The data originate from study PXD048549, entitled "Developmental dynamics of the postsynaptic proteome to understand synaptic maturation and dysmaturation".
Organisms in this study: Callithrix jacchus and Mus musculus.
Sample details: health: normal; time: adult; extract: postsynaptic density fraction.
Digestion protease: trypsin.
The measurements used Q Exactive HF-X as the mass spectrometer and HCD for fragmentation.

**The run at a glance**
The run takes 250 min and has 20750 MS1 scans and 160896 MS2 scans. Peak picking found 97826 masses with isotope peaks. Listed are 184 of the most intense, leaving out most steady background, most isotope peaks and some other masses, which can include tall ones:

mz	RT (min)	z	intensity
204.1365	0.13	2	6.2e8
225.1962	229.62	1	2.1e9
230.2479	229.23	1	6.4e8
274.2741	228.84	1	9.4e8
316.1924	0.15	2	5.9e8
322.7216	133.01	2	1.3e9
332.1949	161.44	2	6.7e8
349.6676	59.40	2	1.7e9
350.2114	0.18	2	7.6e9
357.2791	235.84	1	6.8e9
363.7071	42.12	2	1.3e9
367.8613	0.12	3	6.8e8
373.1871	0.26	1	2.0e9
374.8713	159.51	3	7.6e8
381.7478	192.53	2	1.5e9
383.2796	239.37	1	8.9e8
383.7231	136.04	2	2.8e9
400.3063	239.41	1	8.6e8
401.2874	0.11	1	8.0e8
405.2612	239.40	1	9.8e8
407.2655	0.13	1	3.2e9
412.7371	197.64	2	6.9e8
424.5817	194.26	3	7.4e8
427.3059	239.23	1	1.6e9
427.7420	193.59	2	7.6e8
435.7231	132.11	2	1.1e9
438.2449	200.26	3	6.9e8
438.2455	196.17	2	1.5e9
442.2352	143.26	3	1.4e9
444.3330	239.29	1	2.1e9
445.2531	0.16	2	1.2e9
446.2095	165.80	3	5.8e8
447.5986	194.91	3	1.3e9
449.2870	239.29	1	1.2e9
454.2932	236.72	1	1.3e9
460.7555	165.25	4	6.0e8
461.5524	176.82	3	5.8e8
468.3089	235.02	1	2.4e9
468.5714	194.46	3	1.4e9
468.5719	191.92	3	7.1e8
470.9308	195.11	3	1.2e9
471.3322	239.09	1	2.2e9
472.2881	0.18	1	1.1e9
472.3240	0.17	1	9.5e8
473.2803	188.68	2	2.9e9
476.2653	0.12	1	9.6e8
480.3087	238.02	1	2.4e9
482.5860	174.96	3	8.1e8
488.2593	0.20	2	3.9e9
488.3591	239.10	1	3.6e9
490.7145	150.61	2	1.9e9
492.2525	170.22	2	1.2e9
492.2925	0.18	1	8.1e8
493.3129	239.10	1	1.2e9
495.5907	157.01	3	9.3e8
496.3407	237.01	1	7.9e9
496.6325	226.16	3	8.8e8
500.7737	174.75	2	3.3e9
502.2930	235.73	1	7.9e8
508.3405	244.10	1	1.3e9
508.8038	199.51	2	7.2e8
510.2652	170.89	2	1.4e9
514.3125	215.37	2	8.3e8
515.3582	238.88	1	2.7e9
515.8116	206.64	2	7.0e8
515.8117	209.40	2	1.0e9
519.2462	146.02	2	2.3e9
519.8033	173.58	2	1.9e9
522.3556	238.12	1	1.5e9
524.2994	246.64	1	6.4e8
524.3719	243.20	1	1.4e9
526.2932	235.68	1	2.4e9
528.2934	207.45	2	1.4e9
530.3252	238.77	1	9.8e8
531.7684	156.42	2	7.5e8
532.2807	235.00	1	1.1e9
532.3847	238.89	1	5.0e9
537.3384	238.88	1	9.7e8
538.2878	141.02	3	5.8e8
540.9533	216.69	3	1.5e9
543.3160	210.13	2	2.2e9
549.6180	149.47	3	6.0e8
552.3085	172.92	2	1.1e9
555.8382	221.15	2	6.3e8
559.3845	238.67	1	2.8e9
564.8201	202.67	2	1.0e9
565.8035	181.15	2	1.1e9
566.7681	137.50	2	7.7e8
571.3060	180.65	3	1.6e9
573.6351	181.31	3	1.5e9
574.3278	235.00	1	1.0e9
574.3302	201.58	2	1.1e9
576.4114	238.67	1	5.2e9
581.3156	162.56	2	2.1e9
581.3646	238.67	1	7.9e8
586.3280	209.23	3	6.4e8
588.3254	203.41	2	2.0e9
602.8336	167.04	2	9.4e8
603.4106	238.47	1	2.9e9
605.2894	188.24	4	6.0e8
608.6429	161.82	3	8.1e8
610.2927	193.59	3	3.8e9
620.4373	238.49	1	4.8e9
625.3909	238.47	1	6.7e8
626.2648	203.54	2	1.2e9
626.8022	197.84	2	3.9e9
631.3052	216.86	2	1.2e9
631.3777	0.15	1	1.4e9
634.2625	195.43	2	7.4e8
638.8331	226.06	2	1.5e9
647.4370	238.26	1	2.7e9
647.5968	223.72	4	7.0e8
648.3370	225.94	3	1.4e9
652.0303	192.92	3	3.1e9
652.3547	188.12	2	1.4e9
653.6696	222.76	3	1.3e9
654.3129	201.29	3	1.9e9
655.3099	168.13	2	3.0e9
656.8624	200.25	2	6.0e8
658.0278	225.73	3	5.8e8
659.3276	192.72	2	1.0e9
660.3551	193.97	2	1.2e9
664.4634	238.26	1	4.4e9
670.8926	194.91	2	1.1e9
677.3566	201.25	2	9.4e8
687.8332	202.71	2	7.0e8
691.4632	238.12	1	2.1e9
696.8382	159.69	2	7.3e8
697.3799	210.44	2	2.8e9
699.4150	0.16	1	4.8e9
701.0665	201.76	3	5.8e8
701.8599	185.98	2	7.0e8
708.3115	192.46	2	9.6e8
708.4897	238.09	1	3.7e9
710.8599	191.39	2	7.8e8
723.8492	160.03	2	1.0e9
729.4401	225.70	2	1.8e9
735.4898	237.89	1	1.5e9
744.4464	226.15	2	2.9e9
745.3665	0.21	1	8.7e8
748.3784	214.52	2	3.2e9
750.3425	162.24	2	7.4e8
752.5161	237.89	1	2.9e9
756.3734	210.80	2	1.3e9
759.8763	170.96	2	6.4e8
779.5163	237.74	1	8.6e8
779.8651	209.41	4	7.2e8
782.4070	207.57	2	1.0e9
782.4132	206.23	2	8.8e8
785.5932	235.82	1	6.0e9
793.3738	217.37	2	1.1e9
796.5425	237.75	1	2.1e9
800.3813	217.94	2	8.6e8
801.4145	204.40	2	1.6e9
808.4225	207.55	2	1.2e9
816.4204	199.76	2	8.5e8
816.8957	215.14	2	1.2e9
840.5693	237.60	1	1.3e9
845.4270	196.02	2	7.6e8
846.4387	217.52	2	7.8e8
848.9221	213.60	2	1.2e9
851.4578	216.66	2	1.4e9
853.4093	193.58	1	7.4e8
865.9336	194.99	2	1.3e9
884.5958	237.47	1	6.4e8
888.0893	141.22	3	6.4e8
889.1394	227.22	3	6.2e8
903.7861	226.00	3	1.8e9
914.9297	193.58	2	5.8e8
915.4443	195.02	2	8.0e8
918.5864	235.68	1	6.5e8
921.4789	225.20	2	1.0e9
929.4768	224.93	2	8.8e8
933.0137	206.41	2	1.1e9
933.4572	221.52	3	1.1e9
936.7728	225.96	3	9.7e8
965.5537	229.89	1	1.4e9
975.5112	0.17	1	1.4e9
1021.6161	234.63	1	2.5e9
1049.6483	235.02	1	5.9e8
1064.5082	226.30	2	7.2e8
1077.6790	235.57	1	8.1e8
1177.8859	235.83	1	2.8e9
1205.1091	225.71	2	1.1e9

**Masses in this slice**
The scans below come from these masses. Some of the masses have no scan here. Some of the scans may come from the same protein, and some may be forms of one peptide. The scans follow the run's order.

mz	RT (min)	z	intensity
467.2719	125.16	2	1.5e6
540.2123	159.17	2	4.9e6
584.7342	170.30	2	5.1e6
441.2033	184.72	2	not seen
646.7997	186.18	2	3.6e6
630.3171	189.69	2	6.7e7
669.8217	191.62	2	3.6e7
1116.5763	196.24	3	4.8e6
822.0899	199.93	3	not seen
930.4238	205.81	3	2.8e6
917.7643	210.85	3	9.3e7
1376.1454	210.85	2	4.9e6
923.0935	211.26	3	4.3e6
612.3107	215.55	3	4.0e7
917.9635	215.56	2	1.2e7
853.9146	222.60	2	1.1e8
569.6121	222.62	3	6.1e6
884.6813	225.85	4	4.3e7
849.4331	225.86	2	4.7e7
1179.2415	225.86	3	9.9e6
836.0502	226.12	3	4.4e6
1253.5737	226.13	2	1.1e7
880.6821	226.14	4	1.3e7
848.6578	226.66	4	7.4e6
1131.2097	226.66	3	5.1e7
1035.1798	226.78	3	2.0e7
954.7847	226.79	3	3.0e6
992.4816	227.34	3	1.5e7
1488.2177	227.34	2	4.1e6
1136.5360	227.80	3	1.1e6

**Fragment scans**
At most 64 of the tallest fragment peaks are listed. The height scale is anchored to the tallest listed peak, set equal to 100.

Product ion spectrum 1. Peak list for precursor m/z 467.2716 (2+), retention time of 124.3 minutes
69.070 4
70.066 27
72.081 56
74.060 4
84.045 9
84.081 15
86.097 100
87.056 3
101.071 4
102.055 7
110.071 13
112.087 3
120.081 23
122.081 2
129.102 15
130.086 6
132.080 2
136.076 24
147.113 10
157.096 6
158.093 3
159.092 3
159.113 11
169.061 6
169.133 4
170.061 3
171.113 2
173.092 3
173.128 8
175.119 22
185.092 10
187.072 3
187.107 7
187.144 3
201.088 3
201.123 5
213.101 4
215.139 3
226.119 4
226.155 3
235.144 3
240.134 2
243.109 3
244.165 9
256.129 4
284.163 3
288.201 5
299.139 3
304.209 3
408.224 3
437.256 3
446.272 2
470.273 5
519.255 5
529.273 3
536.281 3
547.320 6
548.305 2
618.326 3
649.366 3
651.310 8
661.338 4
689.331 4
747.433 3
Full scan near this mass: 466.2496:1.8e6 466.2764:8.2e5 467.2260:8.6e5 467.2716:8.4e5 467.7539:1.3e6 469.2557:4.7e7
Ion assignments:
72.081: imm. V
74.060: imm. T
86.097: imm. L/I
112.087: imm. R-NH3
158.093: y1-NH3
159.113: a2
173.092: int. TA
173.128: int. SI-CO
175.119: y1
187.107: b2
187.144: int. IT-CO
201.123: int. SI
215.139: int. IT
256.129: b3-H2O
288.201: y2
446.272: y4
547.320: y5
747.433: y7
Call: VSSITASLR, tentative, 60%

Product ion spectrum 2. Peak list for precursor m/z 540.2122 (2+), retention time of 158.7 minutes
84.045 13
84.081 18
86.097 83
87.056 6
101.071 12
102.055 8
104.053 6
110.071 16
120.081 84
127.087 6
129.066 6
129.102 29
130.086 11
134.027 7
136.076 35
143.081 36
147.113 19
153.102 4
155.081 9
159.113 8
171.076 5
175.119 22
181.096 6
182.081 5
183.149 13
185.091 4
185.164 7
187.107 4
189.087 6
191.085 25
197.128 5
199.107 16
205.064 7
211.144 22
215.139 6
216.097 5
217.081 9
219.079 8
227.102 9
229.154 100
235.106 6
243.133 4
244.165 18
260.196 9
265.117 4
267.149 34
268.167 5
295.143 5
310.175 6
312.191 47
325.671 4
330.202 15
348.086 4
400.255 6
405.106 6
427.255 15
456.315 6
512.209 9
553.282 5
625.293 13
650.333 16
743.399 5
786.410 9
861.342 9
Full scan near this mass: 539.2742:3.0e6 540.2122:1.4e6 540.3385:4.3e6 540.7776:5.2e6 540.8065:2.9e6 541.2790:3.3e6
Ion assignments:
84.045: imm. E-H2O
84.081: imm. K-NH3
87.056: imm. N
102.055: imm. E
104.053: imm. M
120.081: imm. F
129.102: y1-H2O
130.086: y1-NH3
136.076: imm. Y
147.113: y1
191.085: a2
219.079: b2
310.175: y2
405.106: int. C[Carboxymethyl]EN
861.342: y6
Call: SMC[Carboxymethyl]ENFYK, good, 90%

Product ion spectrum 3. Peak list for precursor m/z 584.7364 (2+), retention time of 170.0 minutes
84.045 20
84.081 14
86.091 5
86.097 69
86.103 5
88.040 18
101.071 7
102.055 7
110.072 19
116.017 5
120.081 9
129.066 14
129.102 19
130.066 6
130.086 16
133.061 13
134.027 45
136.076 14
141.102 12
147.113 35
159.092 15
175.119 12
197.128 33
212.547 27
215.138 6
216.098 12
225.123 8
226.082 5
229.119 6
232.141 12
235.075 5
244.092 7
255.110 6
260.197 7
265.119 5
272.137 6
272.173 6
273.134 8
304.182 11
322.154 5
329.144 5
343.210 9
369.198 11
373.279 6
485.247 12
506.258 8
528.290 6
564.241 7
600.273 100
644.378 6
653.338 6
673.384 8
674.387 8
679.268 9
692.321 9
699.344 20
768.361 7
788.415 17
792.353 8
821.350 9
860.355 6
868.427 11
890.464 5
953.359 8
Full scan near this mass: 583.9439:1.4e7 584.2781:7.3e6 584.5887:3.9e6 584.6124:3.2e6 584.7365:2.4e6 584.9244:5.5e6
Ion assignments:
86.097: imm. L/I
88.040: imm. D
175.119: y1
216.098: b2
272.137: y2-H2O
564.241: y4
679.268: y5
792.353: y6
953.359: y7
Call: TNC[Carboxymethyl]LDC[Carboxymethyl]LDR, firm, 98%

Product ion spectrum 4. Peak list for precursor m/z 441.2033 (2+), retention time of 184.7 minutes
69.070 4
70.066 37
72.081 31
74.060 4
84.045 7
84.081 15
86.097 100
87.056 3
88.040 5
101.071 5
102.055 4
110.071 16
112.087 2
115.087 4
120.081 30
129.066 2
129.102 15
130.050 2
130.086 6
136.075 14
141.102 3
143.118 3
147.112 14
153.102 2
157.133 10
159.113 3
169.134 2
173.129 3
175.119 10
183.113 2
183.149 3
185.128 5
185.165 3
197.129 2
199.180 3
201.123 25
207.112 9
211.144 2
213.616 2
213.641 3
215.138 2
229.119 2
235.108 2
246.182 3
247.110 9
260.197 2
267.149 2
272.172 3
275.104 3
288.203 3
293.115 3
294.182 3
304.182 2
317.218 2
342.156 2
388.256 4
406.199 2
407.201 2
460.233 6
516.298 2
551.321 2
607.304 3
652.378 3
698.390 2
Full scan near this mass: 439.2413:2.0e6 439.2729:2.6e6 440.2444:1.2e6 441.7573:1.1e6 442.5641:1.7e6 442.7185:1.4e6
Ion assignments:
70.066: imm. P
86.097: imm. L/I
112.087: imm. R-NH3
120.081: imm. F
175.119: y1
247.110: a2
275.104: b2
460.233: y4
607.304: y5
Call: LC[Carboxymethyl]FPMGR, fair, 65%; EYEIDGR, speculative, 10%
The fragments do not clearly separate these candidates.

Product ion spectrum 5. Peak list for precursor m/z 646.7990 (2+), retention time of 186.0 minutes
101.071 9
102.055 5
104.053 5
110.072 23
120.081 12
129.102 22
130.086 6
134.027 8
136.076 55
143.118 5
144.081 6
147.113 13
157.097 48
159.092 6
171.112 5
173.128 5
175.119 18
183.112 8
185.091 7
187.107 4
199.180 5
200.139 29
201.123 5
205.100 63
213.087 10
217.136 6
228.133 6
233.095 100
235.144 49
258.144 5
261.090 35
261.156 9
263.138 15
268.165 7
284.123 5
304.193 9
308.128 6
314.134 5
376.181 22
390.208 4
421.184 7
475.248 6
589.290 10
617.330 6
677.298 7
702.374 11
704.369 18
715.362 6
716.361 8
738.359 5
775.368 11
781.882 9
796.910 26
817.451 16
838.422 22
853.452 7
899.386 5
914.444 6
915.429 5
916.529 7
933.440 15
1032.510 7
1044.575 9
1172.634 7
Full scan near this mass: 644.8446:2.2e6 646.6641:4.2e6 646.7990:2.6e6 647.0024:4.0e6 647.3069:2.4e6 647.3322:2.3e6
Ion assignments:
129.102: y1-H2O
130.086: y1-NH3
147.113: y1
159.092: imm. W
187.107: y2-NH3
233.095: a2
258.144: int. VGT
261.090: b2
261.156: y3
376.181: y4
475.248: y5
589.290: y6
775.368: y7
915.429: y9-H2O
933.440: y9
1032.510: y10
Call: VC[Carboxymethyl]VGTWNVN[Deamidated]GGK, firm, 98%

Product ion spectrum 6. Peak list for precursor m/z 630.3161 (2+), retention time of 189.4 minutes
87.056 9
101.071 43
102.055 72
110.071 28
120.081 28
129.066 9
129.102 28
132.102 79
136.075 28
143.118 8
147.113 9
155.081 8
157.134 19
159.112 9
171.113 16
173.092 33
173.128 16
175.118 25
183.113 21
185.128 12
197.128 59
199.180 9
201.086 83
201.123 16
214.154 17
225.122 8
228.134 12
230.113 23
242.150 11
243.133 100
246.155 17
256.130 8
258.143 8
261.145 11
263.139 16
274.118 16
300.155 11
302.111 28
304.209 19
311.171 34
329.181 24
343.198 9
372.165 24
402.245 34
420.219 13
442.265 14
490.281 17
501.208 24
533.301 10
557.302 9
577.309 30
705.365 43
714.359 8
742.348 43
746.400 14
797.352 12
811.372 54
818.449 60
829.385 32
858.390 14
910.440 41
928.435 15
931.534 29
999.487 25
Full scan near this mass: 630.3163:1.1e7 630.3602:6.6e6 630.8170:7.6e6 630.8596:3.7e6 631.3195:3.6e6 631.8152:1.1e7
Ion assignments:
101.071: imm. Q
102.055: imm. E
110.071: imm. H
132.102: y1
136.075: imm. Y
243.133: y2-H2O
258.143: int. SVA
261.145: y2
300.155: int. VAE
311.171: int. QLS-H2O
329.181: int. QLS
372.165: b3
501.208: b4
714.359: a6
742.348: b6
811.372: b7-H2O
829.385: b7
910.440: b8-H2O
999.487: b9
Call: AYHEQLSVAEI, firm, 99%

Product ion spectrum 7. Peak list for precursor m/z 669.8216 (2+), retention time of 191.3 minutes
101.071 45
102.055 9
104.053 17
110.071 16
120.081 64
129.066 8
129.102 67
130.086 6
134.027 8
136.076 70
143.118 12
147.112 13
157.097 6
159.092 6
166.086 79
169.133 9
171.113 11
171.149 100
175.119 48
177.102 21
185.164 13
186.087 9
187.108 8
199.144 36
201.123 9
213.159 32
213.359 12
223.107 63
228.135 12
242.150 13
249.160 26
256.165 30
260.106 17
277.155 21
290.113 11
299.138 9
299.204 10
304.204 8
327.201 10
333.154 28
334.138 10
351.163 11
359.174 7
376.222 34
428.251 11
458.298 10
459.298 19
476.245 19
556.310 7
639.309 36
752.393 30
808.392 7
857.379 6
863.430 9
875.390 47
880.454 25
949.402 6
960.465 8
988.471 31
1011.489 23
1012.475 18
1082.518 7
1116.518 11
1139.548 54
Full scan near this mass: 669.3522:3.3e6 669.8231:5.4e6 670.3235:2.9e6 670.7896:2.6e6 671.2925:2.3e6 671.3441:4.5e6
Ion assignments:
101.071: imm. Q
120.081: imm. F
166.086: y1
223.107: y2
333.154: y3-H2O
334.138: y3-NH3
351.163: y3
428.251: b4
556.310: b5
857.379: b8-H2O
875.390: b8
988.471: b9
1116.518: b10
Call: KLADQC[Carboxymethyl]TGLQGF, firm, 99%

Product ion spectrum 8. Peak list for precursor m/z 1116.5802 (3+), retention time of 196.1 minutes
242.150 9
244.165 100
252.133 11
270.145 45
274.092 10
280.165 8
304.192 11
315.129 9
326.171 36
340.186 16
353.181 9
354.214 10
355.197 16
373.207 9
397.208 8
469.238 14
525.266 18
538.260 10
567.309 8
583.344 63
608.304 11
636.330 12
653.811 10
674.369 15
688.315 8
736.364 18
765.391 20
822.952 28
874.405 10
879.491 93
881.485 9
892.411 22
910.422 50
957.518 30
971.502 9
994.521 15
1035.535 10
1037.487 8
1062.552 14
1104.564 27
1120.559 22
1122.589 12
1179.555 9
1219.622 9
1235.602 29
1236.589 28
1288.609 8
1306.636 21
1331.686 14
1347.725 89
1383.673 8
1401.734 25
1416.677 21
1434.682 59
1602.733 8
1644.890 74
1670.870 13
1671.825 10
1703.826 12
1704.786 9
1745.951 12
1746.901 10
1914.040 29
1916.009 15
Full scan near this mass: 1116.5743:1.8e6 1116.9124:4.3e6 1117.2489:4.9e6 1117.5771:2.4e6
Ion assignments:
244.165: y2
252.133: int. PGP
270.145: int. PAT
315.129: int. DAQ
326.171: int. PID
340.186: int. PLE
353.181: b4
354.214: int. PQK
355.197: y3-H2O
373.207: y3
397.208: int. PIDA
469.238: int. PQKD
525.266: int. PIDAQ
567.309: int. PATPSL
583.344: y5
608.304: b7
636.330: int. PAQPLE
674.369: y12^2
736.364: b8
822.952: y15^2
879.491: y8
892.411: b10-H2O
910.422: b10
957.518: y18^2
994.521: y9
1120.559: b12
1235.602: b13
1288.609: b14-H2O
1306.636: b14
1347.725: y12
1416.677: b15-H2O
1434.682: b15
1644.890: y15
1703.826: b18
1745.951: y16
1914.040: y18
Call: TPGPPSAQSSPIDAQPATPSLPQKDPAQPLEPK, good, 95%

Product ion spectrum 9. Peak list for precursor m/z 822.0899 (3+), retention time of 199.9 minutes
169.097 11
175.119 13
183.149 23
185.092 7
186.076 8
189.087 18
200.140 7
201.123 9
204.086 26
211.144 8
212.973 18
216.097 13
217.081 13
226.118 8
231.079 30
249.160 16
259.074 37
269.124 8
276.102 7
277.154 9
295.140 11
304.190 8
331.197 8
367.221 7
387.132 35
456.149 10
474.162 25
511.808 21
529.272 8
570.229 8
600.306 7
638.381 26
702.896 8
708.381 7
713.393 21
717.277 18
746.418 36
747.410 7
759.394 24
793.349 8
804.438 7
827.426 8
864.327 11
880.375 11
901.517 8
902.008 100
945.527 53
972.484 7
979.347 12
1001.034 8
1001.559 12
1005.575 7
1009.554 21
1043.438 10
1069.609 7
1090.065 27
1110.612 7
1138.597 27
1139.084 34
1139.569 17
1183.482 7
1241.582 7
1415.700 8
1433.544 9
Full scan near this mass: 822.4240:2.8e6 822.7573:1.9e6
Ion assignments:
175.119: y1
189.087: b2
387.132: int. PC[Carboxymethyl]Q
511.808: y9^2
638.381: y12^2
702.896: y13^2
746.418: y14^2
759.394: y21^3
902.008: y17^2
945.527: y18^2
1001.034: y19-NH3^2
1005.575: y9-NH3
1009.554: y19^2
1043.438: b10-NH3
1090.065: y20^2
1138.597: y21^2
Call: TSPC[Carboxymethyl]QSPTISEGPVPSLPIRPSR, good, 90%

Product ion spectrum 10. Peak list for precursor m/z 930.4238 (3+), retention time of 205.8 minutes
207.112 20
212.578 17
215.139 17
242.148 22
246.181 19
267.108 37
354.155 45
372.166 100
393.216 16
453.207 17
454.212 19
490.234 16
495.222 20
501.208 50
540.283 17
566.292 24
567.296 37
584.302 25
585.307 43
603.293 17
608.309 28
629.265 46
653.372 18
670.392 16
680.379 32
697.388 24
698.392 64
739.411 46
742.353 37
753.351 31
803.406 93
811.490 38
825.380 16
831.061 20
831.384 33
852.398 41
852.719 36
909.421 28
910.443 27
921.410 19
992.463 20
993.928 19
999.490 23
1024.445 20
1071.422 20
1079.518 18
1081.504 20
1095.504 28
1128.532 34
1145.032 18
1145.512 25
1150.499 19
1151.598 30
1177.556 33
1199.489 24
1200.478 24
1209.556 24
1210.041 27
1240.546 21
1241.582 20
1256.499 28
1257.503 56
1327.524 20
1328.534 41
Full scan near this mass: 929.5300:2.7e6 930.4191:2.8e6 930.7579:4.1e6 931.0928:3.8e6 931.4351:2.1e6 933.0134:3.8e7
Ion assignments:
207.112: a2
246.181: y2
354.155: b3-H2O
372.166: b3
393.216: y3
501.208: b4
629.265: b5
739.411: y7-CH4SO
742.353: b6
803.406: y7
910.443: b8-H2O
992.463: y18-CH4SO^2
993.928: b17^2
999.490: b9
1024.445: y18^2
1079.518: y9
1145.032: y20^2
1150.499: b10
1177.556: y21-CH4SO^2
1209.556: y21^2
1240.546: y10
Call: AYHEQLSVAEITNAC[Carboxymethyl]FEPANQM[Oxidation]VK with a sodium ion in place of a proton (+21.982 Da); the site is not settled, tentative, 40%

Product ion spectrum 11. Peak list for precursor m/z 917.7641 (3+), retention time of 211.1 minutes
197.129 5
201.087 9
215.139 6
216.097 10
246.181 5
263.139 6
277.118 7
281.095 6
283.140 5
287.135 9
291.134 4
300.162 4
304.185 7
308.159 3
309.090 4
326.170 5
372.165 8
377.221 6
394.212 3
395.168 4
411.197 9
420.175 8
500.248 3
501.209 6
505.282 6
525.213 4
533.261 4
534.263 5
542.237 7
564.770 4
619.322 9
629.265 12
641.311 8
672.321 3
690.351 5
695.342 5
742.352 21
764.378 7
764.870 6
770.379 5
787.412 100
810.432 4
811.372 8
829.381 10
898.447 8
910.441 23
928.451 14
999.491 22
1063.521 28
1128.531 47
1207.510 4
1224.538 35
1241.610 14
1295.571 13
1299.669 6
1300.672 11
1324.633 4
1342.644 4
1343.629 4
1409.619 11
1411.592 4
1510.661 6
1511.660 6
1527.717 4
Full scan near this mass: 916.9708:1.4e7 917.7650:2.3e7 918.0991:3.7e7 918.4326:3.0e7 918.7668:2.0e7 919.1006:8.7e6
Against scan 6, this peptide measures about 1491.65 Da heavier. Recurring here: scan 6's b3, b4, b6, b7 and b9.
Ion assignments:
197.129: int. IT-H2O
201.087: int. AE
215.139: int. IT
216.097: int. TN
246.181: y2
277.118: int. FE
281.095: int. C[Carboxymethyl]F-CO
283.140: int. PAN
287.135: int. TNA
309.090: int. C[Carboxymethyl]F
372.165: b3
377.221: y3
394.212: y7^2
395.168: int. HEQ
411.197: int. PANQ
500.248: b9^2
501.209: b4
505.282: y4
542.237: int. PANQM
564.770: b10^2
619.322: y5
629.265: b5
641.311: int. PANQMV
690.351: y6
742.352: b6
764.378: b14^2
770.379: y7-NH3
787.412: y7
811.372: b7-H2O
829.381: b7
898.447: y8-H2O
910.441: b8-H2O
928.451: b8
999.491: b9
1063.521: y9
1128.531: b10
1207.510: y10-NH3
1224.538: y10
1241.610: b11
1295.571: y11
1409.619: y12
1510.661: y13
1511.660: y13 isotope
Call: AYHEQLSVAEITNAC[Carboxymethyl]FEPANQMVK, firm, 99%

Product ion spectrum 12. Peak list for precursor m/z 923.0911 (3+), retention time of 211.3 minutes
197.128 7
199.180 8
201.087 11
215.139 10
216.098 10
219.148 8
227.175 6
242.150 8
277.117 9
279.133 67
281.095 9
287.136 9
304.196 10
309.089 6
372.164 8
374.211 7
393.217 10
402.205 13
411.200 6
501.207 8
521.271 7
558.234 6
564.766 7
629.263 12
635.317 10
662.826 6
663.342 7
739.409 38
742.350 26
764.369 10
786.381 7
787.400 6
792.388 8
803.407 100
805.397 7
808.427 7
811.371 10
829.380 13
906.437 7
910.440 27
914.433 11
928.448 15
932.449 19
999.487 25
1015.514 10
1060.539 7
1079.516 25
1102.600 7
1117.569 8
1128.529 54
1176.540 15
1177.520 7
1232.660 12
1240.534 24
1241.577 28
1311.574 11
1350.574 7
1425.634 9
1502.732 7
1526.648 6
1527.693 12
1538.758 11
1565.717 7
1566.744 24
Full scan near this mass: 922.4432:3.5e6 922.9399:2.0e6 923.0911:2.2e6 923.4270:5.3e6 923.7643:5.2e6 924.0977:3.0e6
Compared with scan 11, this peptide measures about 15.98 Da heavier. Recurring here: that scan's b5, b6, b7, b8, b9, b10, b10^2 and b14^2. Moved by the same mass, divided by the ion's charge: that scan's y4 to 521.271, y5 to 635.317, y7 to 803.407, y7^2 to 402.205, y9 to 1079.516.
Ion assignments:
197.128: int. IT-H2O
201.087: int. AE
215.139: int. IT
216.098: int. TN
242.150: int. QL
277.117: int. FE
281.095: int. C[Carboxymethyl]F-CO
287.136: int. TNA
309.089: int. C[Carboxymethyl]F
372.164: b3
393.217: y3
402.205: y7^2
411.200: int. PANQ
501.207: b4
521.271: y4
558.234: int. PANQM[Oxidation]
564.766: b10^2
629.263: b5
635.317: y5
662.826: b12-H2O^2
739.409: y7-CH4SO
742.350: b6
764.369: b14^2
786.381: y7-NH3
803.407: y7
811.371: b7-H2O
829.380: b7
910.440: b8-H2O
914.433: y8-H2O
928.448: b8
932.449: y8
999.487: b9
1015.514: y9-CH4SO
1079.516: y9
1128.529: b10
1176.540: y10-CH4SO
1240.534: y10
1311.574: y11
1425.634: y12
1526.648: y13
Call: AYHEQLSVAEITNAC[Carboxymethyl]FEPANQM[Oxidation]VK, firm, 99%

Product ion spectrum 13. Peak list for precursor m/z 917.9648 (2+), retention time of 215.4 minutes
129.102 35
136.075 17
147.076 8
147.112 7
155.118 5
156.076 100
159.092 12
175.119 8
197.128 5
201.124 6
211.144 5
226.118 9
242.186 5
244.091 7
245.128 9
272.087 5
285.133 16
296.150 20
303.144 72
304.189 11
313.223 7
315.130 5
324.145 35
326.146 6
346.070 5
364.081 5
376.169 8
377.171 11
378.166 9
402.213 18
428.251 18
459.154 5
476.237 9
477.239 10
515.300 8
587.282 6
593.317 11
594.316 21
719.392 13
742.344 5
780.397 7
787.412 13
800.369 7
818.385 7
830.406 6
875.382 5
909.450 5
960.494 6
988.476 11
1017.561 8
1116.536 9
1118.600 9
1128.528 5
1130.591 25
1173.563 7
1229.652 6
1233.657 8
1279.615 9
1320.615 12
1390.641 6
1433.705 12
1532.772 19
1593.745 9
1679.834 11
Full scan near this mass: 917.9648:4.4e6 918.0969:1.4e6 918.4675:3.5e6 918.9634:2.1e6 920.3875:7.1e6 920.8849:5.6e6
Against scan 7, the neutral mass is about 496.29 Da heavier. The peaks in common include scan 7's b4, b8, b9 and b10. Shifted by that mass: scan 7's y2 to 719.392 (y6 here).
Ion assignments:
156.076: y1
242.186: b2
244.091: int. DQ
285.133: y2-H2O
303.144: y2
313.223: b3
315.130: int. ADQ
402.213: y3
428.251: b4
515.300: y4
587.282: b11^2
719.392: y6
800.369: b7-H2O
818.385: b7
830.406: y7-NH3
875.382: b8
909.450: prec-NH3^2
988.476: b9
1017.561: y9
1116.536: b10
1118.600: y10
1173.563: b11
1279.615: y11
1320.615: b12
1390.641: y12-NH3
1433.705: b13
1532.772: b14
1593.745: y14
1679.834: b15
Call: KLADQC[Carboxymethyl]TGLQGFLVFH, firm, 99%

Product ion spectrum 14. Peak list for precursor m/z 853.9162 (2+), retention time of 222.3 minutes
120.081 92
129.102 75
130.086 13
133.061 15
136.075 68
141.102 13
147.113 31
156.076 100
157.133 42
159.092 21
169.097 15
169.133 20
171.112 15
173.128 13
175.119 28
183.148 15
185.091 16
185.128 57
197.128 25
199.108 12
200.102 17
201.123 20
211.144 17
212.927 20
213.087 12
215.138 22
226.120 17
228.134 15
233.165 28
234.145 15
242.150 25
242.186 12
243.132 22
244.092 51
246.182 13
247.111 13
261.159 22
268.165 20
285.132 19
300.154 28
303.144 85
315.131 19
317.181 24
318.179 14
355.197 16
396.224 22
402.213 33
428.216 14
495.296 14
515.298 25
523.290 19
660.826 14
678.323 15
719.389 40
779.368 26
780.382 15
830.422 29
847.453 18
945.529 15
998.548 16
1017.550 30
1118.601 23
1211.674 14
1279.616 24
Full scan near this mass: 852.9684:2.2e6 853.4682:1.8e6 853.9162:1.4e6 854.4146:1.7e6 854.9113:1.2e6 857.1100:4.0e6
Compared with scan 13, this peptide measures about 128.10 Da lighter. Shared peaks include scan 13's y1, y2, y3, y4, y6, y9, y10 and y11. Moved by the same mass: scan 13's b3 to 185.128 (b2 here), b4 to 300.154 (b3 here).
Ion assignments:
120.081: imm. F
156.076: y1
157.133: a2
185.128: b2
300.154: b3
303.144: y2
315.131: int. ADQ
318.179: int. GFL
402.213: y3
428.216: b4
515.298: y4
719.389: y6
830.422: y7-NH3
847.453: y7
1017.550: y9
1118.601: y10
1279.616: y11
Call: LADQC[Carboxymethyl]TGLQGFLVFH, firm, 99%

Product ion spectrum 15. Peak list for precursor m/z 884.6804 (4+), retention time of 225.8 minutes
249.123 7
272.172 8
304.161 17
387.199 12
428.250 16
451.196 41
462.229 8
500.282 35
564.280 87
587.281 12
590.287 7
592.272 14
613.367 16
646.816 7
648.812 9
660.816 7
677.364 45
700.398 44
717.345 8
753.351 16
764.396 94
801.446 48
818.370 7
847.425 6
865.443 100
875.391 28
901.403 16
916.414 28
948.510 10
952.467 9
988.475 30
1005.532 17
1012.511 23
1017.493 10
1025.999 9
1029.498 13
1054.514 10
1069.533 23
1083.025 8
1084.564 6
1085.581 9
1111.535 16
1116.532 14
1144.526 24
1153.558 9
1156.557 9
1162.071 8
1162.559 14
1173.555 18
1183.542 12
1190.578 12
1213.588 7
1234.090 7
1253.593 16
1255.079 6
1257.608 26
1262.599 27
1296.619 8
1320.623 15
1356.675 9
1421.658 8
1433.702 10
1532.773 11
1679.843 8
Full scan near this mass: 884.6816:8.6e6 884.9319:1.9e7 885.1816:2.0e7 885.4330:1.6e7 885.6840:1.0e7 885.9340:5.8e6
Against scan 13, the neutral mass is about 1700.78 Da heavier. Recurring here: that scan's b9, b10, b11, b11^2, b12, b13, b14 and b15.
Ion assignments:
249.123: int. FT
304.161: y2
387.199: y3-CH4SO
428.250: b4
451.196: y3
500.282: y4-CH4SO
564.280: y4
587.281: b11^2
613.367: y5-CH4SO
648.812: y12-H2O^2
660.816: b12^2
677.364: y5
700.398: y6-CH4SO
764.396: y6
801.446: y7-CH4SO
818.370: b7
847.425: y7-H2O
865.443: y7
875.391: b8
948.510: y8-CH4SO
952.467: b17^2
988.475: b9
1005.532: y9-CH4SO
1012.511: y8
1017.493: b18-NH3^2
1025.999: b18^2
1054.514: b19^2
1069.533: y9
1083.025: b20^2
1111.535: b21^2
1116.532: b10
1156.557: y10
1173.555: b11
1190.578: b23^2
1213.588: y11
1234.090: b24^2
1253.593: b25-H2O^2
1262.599: b25^2
1296.619: y12-H2O
1320.623: b12
1421.658: b28-NH3^2
1433.702: b13
1532.773: b14
1679.843: b15
Call: KLADQC[Carboxymethyl]TGLQGFLVFHSFGGGTGSGFTSLLM[Oxidation]ER, firm, 99%

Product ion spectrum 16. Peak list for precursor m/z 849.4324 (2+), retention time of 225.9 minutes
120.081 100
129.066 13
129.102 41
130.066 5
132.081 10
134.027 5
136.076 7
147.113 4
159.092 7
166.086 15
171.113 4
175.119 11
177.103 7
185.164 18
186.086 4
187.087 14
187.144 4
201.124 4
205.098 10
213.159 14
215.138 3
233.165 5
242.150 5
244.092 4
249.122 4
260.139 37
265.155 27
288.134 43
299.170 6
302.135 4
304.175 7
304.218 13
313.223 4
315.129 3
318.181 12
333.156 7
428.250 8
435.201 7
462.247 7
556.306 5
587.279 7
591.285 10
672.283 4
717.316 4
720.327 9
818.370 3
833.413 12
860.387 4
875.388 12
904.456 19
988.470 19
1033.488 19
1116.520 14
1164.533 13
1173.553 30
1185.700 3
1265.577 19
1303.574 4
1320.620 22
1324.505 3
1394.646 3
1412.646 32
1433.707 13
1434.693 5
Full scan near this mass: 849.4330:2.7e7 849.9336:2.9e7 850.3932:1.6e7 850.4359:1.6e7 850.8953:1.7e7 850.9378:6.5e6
Compared with scan 13, this peptide measures about 137.06 Da lighter. The peaks in common include scan 13's b7, b8, b9, b10, b11, b11^2, b12 and b13. Shifted by that mass: that scan's y3 to 265.155 (y2 here).
Ion assignments:
120.081: imm. F
166.086: y1
265.155: y2
299.170: int. GLQ
313.223: b3
315.129: int. ADQ
318.181: int. GFL
333.156: int. QGF
428.250: b4
556.306: b5
587.279: b11^2
717.316: b6
818.370: b7
875.388: b8
988.470: b9
1116.520: b10
1173.553: b11
1303.574: b12-NH3
1320.620: b12
1433.707: b13
Call: KLADQC[Carboxymethyl]TGLQGFLVF, firm, 99%

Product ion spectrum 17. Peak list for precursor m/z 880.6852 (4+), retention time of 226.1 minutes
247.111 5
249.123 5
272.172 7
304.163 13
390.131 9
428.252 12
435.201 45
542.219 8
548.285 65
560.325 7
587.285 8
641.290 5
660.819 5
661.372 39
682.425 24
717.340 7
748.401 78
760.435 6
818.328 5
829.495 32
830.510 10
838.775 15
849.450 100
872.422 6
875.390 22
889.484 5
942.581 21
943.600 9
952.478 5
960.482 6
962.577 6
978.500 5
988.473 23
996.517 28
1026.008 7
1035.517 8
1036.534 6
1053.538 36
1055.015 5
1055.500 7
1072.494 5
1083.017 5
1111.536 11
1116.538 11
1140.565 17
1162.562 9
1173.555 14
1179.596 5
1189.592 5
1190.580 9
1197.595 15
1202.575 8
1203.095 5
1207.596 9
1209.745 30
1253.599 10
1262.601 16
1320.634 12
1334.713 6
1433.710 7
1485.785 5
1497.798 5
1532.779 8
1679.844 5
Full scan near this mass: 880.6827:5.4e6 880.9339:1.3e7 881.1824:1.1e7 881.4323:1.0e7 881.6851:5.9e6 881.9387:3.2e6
Against scan 15, the neutral mass is about 15.98 Da lighter. Recurring here: scan 15's b15, b17^2, b18^2, b20^2, b21^2, b23^2, b25^2 and y2. Moved by the same mass: scan 15's y4 to 548.285, y5 to 661.372, y6 to 748.401, y7 to 849.450, y8 to 996.517.
Ion assignments:
249.123: int. FT
304.163: y2
428.252: b4
435.201: y3
548.285: y4
587.285: b11^2
660.819: b12^2
661.372: y5
748.401: y6
849.450: y7
875.390: b8
952.478: b17^2
960.482: a9
978.500: y8-H2O
988.473: b9
996.517: y8
1026.008: b18^2
1035.517: y9-H2O
1053.538: y9
1083.017: b20^2
1111.536: b21^2
1116.538: b10
1140.565: y10
1173.555: b11
1179.596: y11-H2O
1190.580: b23^2
1197.595: y11
1202.575: y23^2
1253.599: b25-H2O^2
1262.601: b25^2
1320.634: b12
1433.710: b13
1532.779: b14
1679.844: b15
Call: KLADQC[Carboxymethyl]TGLQGFLVFHSFGGGTGSGFTSLLMER, firm, 99%

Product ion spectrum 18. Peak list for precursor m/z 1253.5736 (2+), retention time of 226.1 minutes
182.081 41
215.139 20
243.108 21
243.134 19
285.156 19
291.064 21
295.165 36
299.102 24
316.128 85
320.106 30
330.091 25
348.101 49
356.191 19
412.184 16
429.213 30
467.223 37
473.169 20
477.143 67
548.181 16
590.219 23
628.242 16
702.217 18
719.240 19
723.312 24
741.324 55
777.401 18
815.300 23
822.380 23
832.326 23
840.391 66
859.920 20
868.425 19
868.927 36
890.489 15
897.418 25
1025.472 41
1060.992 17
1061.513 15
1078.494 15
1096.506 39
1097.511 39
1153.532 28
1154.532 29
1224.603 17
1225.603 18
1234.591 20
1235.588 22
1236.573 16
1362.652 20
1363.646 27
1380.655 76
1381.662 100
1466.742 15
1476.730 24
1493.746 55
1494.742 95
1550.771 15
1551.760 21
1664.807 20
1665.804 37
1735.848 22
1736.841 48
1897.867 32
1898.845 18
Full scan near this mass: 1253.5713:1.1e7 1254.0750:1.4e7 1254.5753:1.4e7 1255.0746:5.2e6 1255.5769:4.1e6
Ion assignments:
182.081: y1
215.139: int. EL-CO
243.108: int. GNA
243.134: int. EL
285.156: int. VGQ
291.064: b2
295.165: y2
316.128: int. WE
320.106: int. C[Carboxymethyl]W-CO
348.101: int. C[Carboxymethyl]W
356.191: int. VGQA
429.213: int. WEL
473.169: b4-H2O
477.143: int. C[Carboxymethyl]WE
548.181: int. AC[Carboxymethyl]WE
723.312: b6-H2O
741.324: b6
822.380: b7-H2O
840.391: b7
859.920: b17-NH3^2
868.425: b17^2
868.927: b17^2 isotope
897.418: b8
1025.472: b9
1078.494: b10-H2O
1096.506: b10
1097.511: b10 isotope
1153.532: b11
1154.532: b21-NH3^2
1234.591: b12-H2O
1235.588: b12-H2O isotope
1362.652: b13-H2O
1363.646: b13-H2O isotope
1380.655: b13
1381.662: b13 isotope
1493.746: b14
1494.742: b14 isotope
1550.771: b15
1664.807: b16
1665.804: b16 isotope
1735.848: b17
Call: EC[Carboxymethyl]ISIHVGQAGVQIGNAC[Carboxymethyl]WELY, firm, 99%

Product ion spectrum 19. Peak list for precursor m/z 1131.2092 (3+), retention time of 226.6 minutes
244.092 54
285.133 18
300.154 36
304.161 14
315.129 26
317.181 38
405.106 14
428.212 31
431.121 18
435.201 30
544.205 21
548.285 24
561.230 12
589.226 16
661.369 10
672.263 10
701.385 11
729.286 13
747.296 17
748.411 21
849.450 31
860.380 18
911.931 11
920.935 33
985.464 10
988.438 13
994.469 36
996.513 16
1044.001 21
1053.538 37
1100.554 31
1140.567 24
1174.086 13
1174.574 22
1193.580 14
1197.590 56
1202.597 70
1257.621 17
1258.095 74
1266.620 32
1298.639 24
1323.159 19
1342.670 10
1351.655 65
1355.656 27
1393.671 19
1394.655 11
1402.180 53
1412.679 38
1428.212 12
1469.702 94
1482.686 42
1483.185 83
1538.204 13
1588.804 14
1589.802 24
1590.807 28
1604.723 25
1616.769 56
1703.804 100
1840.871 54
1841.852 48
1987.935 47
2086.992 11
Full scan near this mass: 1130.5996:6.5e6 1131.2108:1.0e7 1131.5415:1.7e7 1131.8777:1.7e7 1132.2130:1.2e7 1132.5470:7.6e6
Against scan 17, the neutral mass is about 128.11 Da lighter. Shared peaks include that scan's y4, y5, y7, y8, y9, y10, y11 and y23^2. Shifted by that mass: scan 17's b4 to 300.154 (b3 here), b8 to 747.296 (b7 here), b9 to 860.380 (b8 here), b10 to 988.438 (b9 here).
Ion assignments:
244.092: int. DQ
285.133: int. FH
300.154: b3
304.161: y2
315.129: int. ADQ
405.106: int. DQC[Carboxymethyl]
428.212: b4
435.201: y3
548.285: y4
561.230: a5
589.226: b5
661.369: y5
672.263: b6-H2O
729.286: b7-H2O
747.296: b7
849.450: y7
860.380: b8
911.931: y18-H2O^2
920.935: y18^2
985.464: y19-H2O^2
988.438: b9
994.469: y19^2
996.513: y8
1044.001: y20^2
1053.538: y9
1100.554: y21^2
1140.567: y10
1174.086: y22^2
1193.580: y23-H2O^2
1197.590: y11
1202.597: y23^2
1257.621: y24-H2O^2
1258.095: y24-NH3^2
1266.620: y24^2
1298.639: y12
1323.159: y25^2
1342.670: y26-H2O^2
1351.655: y26^2
1355.656: y13
1393.671: y27-NH3^2
1394.655: y14-H2O
1402.180: y27^2
1412.679: y14
1469.702: y15
1482.686: y28^2
1483.185: y28^2 isotope
1538.204: y29-NH3^2
1616.769: y16
1703.804: y17
1840.871: y18
1987.935: y19
2086.992: y20
Call: LADQC[Carboxymethyl]TGLQGFLVFHSFGGGTGSGFTSLLMER, firm, 99%

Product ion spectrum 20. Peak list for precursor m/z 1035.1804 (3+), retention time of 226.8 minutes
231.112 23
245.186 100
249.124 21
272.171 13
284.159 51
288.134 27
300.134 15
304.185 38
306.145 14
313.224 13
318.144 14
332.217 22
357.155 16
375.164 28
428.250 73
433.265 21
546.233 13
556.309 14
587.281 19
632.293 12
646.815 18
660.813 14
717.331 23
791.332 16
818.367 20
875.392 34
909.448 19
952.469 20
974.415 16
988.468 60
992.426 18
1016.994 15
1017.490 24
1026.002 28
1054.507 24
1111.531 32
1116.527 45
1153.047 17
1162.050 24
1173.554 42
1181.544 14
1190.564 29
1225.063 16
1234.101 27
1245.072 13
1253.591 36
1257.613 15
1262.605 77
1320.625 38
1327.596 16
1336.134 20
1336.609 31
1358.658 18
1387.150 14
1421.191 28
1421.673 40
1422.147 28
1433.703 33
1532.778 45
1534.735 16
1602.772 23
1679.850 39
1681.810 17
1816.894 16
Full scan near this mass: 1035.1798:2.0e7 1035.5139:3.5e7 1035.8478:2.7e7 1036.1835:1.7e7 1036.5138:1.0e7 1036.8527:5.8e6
Compared with scan 17, this peptide measures about 416.19 Da lighter. The peaks in common include scan 17's b13, b14, b15, b17^2, b18^2, b21^2, b23^2 and b25^2. Shifted by that mass: scan 17's y5 to 245.186 (y2 here), y6 to 332.217 (y3 here), y7 to 433.265 (y4 here).
Ion assignments:
231.112: int. FT-H2O
245.186: y2
249.124: int. FT
288.134: int. GFT-H2O
306.145: int. GFT
313.224: b3
332.217: y3
428.250: b4
433.265: y4
556.309: b5
587.281: b11^2
660.813: b12^2
717.331: b6
818.367: b7
875.392: b8
952.469: b17^2
988.468: b9
1016.994: b18-H2O^2
1017.490: b18-NH3^2
1026.002: b18^2
1054.507: b19^2
1111.531: b21^2
1116.527: b10
1153.047: b22-H2O^2
1162.050: b22^2
1173.554: b11
1190.564: b23^2
1225.063: b24-H2O^2
1234.101: b24^2
1253.591: b25-H2O^2
1262.605: b25^2
1320.625: b12
1336.134: b26^2
1387.150: y27-H2O^2
1421.673: b28-NH3^2
1433.703: b13
1532.778: b14
1679.850: b15
1816.894: b16
Call: KLADQC[Carboxymethyl]TGLQGFLVFHSFGGGTGSGFTSLL, firm, 99%

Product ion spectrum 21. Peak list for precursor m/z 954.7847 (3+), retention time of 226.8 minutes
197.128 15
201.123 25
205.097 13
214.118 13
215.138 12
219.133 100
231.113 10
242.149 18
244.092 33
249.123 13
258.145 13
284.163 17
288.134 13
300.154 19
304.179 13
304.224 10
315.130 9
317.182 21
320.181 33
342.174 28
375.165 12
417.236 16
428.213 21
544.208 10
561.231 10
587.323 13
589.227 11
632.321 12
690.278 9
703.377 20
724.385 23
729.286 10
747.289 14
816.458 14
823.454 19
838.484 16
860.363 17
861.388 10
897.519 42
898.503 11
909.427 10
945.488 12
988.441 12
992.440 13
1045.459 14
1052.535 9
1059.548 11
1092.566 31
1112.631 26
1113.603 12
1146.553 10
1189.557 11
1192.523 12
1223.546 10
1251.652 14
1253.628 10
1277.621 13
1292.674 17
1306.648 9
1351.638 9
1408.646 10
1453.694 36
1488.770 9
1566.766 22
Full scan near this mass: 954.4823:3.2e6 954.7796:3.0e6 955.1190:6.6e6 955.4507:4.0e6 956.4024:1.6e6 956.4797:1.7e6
Against scan 19, the neutral mass is about 529.27 Da lighter. Recurring here: scan 19's b3, b4, b5, b7 and b9. Moved by the same mass: that scan's y7 to 320.181 (y3 here).
Ion assignments:
201.123: y2-H2O
219.133: y2
300.154: b3
315.130: int. ADQ
320.181: y3
428.213: b4
561.231: a5
589.227: b5
690.278: b6
729.286: b7-H2O
747.289: b7
988.441: b9
1045.459: b10
1192.523: b11
Call: LADQC[Carboxymethyl]TGLQGFLVFHSFGGGTGSGFTSL, good, 90%

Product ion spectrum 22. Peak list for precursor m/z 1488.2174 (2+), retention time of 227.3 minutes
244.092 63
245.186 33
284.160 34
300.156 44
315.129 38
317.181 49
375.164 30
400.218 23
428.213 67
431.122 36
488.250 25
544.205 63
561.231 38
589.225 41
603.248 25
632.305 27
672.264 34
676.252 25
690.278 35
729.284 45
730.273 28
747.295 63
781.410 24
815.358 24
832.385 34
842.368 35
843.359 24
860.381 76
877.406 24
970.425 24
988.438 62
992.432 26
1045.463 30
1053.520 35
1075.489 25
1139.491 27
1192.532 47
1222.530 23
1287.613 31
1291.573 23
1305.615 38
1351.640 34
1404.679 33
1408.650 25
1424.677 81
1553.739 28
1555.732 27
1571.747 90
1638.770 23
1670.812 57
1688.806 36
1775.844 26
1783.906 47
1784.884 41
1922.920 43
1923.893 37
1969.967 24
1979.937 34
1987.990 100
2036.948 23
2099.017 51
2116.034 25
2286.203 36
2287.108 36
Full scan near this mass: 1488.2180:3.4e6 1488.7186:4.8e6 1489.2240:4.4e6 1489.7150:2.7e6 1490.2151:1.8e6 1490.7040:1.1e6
Against scan 21, the neutral mass is about 113.09 Da heavier. Shared peaks include scan 21's b3, b4, b5, b6, b7, b9, b10 and b11.
Ion assignments:
244.092: int. DQ
245.186: y2
300.156: b3
315.129: int. ADQ
400.218: a4
428.213: b4
561.231: a5
589.225: b5
672.264: b6-H2O
690.278: b6
729.284: b7-H2O
730.273: b7-NH3
747.295: b7
781.410: y8
832.385: a8
842.368: b8-H2O
843.359: b8-NH3
860.381: b8
970.425: b9-H2O
988.438: b9
1045.463: b10
1053.520: y12
1192.532: b11
1287.613: y14
1305.615: b12
1404.679: b13
1424.677: y15
1553.739: y16-H2O
1571.747: y16
1670.812: y17
1688.806: b15
1775.844: b16
1783.906: y18
1922.920: b17
1969.967: y20-H2O
1979.937: b18
1987.990: y20
2036.948: b19
2099.017: y21-NH3
2116.034: y21
Call: LADQC[Carboxymethyl]TGLQGFLVFHSFGGGTGSGFTSLL, firm, 99%

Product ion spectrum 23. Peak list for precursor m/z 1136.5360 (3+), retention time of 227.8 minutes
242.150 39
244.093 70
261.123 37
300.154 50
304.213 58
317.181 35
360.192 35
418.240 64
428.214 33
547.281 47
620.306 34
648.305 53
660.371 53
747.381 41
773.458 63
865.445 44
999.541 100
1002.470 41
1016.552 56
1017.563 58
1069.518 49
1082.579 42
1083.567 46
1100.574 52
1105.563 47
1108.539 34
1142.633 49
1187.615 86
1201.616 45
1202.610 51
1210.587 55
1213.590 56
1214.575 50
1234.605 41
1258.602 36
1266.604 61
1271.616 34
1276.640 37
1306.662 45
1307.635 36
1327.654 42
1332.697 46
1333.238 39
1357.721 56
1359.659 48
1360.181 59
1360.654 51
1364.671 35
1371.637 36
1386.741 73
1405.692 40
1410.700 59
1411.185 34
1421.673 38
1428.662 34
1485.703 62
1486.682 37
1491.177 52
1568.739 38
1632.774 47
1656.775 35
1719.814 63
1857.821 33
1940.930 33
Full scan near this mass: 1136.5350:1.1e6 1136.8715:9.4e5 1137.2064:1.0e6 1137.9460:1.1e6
Against scan 19, this peptide measures about 15.98 Da heavier. Recurring here: that scan's b3 and b4. Shifted by that mass: that scan's y7 to 865.445, y9 to 1069.518, y11 to 1213.590, y13 to 1371.637, y14 to 1428.662.
Ion assignments:
300.154: b3
428.214: b4
747.381: y6-NH3
865.445: y7
1002.470: y19^2
1069.518: y9
1108.539: y21^2
1210.587: y23^2
1213.590: y11
1359.659: y26^2
1364.671: y14-CH4SO
1371.637: y13
1428.662: y14
1485.703: y15
1632.774: y16
1719.814: y17
Call: LADQC[Carboxymethyl]TGLQGFLVFHSFGGGTGSGFTSLLM[Oxidation]ER, good, 90%

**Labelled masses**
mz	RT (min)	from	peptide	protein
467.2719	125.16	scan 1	VSSITASLR (uncertain)	Tuba1b (or a close relative), if the peptide is right
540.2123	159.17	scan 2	SMC[Carboxymethyl]ENFYK	SYNJ1
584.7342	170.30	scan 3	TNC[Carboxymethyl]LDC[Carboxymethyl]LDR	SYNJ1
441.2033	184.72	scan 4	LC[Carboxymethyl]FPMGR (uncertain)	a variant or close relative of SYNJ1, if the peptide is right
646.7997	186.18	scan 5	VC[Carboxymethyl]VGTWNVN[Deamidated]GGK	SYNJ1
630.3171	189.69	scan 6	AYHEQLSVAEI	Tuba1b (or a close relative)
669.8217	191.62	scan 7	KLADQC[Carboxymethyl]TGLQGF	Tuba1b (or a close relative)
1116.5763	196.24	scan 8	TPGPPSAQSSPIDAQPATPSLPQKDPAQPLEPK	SYNJ1
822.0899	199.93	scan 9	TSPC[Carboxymethyl]QSPTISEGPVPSLPIRPSR	SYNJ1
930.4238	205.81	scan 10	AYHEQLSVAEITNAC[Carboxymethyl]FEPANQM[Oxidation]VK with a sodium ion in place of a proton (+21.982 Da); the site is not settled (only a guess)	Tuba1b (or a close relative), if the peptide is right
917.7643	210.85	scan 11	AYHEQLSVAEITNAC[Carboxymethyl]FEPANQMVK	Tuba1b (or a close relative)
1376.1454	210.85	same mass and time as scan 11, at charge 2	AYHEQLSVAEITNAC[Carboxymethyl]FEPANQMVK	Tuba1b (or a close relative)
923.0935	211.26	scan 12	AYHEQLSVAEITNAC[Carboxymethyl]FEPANQM[Oxidation]VK	Tuba1b (or a close relative)
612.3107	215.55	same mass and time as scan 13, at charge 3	KLADQC[Carboxymethyl]TGLQGFLVFH	Tuba1b (or a close relative)
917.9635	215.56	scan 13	KLADQC[Carboxymethyl]TGLQGFLVFH	Tuba1b (or a close relative)
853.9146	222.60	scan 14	LADQC[Carboxymethyl]TGLQGFLVFH	Tuba1b (or a close relative)
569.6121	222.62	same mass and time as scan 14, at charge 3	LADQC[Carboxymethyl]TGLQGFLVFH	Tuba1b (or a close relative)
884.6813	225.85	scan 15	KLADQC[Carboxymethyl]TGLQGFLVFHSFGGGTGSGFTSLLM[Oxidation]ER	Tuba1b (or a close relative)
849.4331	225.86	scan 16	KLADQC[Carboxymethyl]TGLQGFLVF	Tuba1b (or a close relative)
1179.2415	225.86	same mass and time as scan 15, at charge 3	KLADQC[Carboxymethyl]TGLQGFLVFHSFGGGTGSGFTSLLM[Oxidation]ER	Tuba1b (or a close relative)
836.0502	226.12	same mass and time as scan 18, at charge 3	EC[Carboxymethyl]ISIHVGQAGVQIGNAC[Carboxymethyl]WELY	Tuba1b (or a close relative)
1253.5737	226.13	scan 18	EC[Carboxymethyl]ISIHVGQAGVQIGNAC[Carboxymethyl]WELY	Tuba1b (or a close relative)
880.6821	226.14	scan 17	KLADQC[Carboxymethyl]TGLQGFLVFHSFGGGTGSGFTSLLMER	Tuba1b (or a close relative)
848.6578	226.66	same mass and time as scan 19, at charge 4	LADQC[Carboxymethyl]TGLQGFLVFHSFGGGTGSGFTSLLMER	Tuba1b (or a close relative)
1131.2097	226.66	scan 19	LADQC[Carboxymethyl]TGLQGFLVFHSFGGGTGSGFTSLLMER	Tuba1b (or a close relative)
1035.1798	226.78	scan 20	KLADQC[Carboxymethyl]TGLQGFLVFHSFGGGTGSGFTSLL	Tuba1b (or a close relative)
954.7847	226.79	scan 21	LADQC[Carboxymethyl]TGLQGFLVFHSFGGGTGSGFTSL	Tuba1b (or a close relative)
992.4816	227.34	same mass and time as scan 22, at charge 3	LADQC[Carboxymethyl]TGLQGFLVFHSFGGGTGSGFTSLL	Tuba1b (or a close relative)
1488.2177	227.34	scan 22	LADQC[Carboxymethyl]TGLQGFLVFHSFGGGTGSGFTSLL	Tuba1b (or a close relative)
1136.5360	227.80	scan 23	LADQC[Carboxymethyl]TGLQGFLVFHSFGGGTGSGFTSLLM[Oxidation]ER	Tuba1b (or a close relative)

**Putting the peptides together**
- Scans 2, 3, 5, 8 and 9: 5 peptides of Synaptojanin-1 (SYNJ1, F7GAV4). These scans cover residues 416-424, 554-561, 570-581, 1083-1105 and 1110-1142 of its 1610 residues. Scan 4 may belong here too.
- Scans 6, 7, 11, 12, 13, 14, 15, 16, 17, 18, 19, 20, 21, 22 and 23: 12 peptides of Tubulin alpha-1B chain (Tuba1b, P05213, Mus musculus). These scans cover residues 3-24, 124-156 and 281-304 of its 451 residues. Each could also come from a close relative. Scans 1 and 10 may belong here too.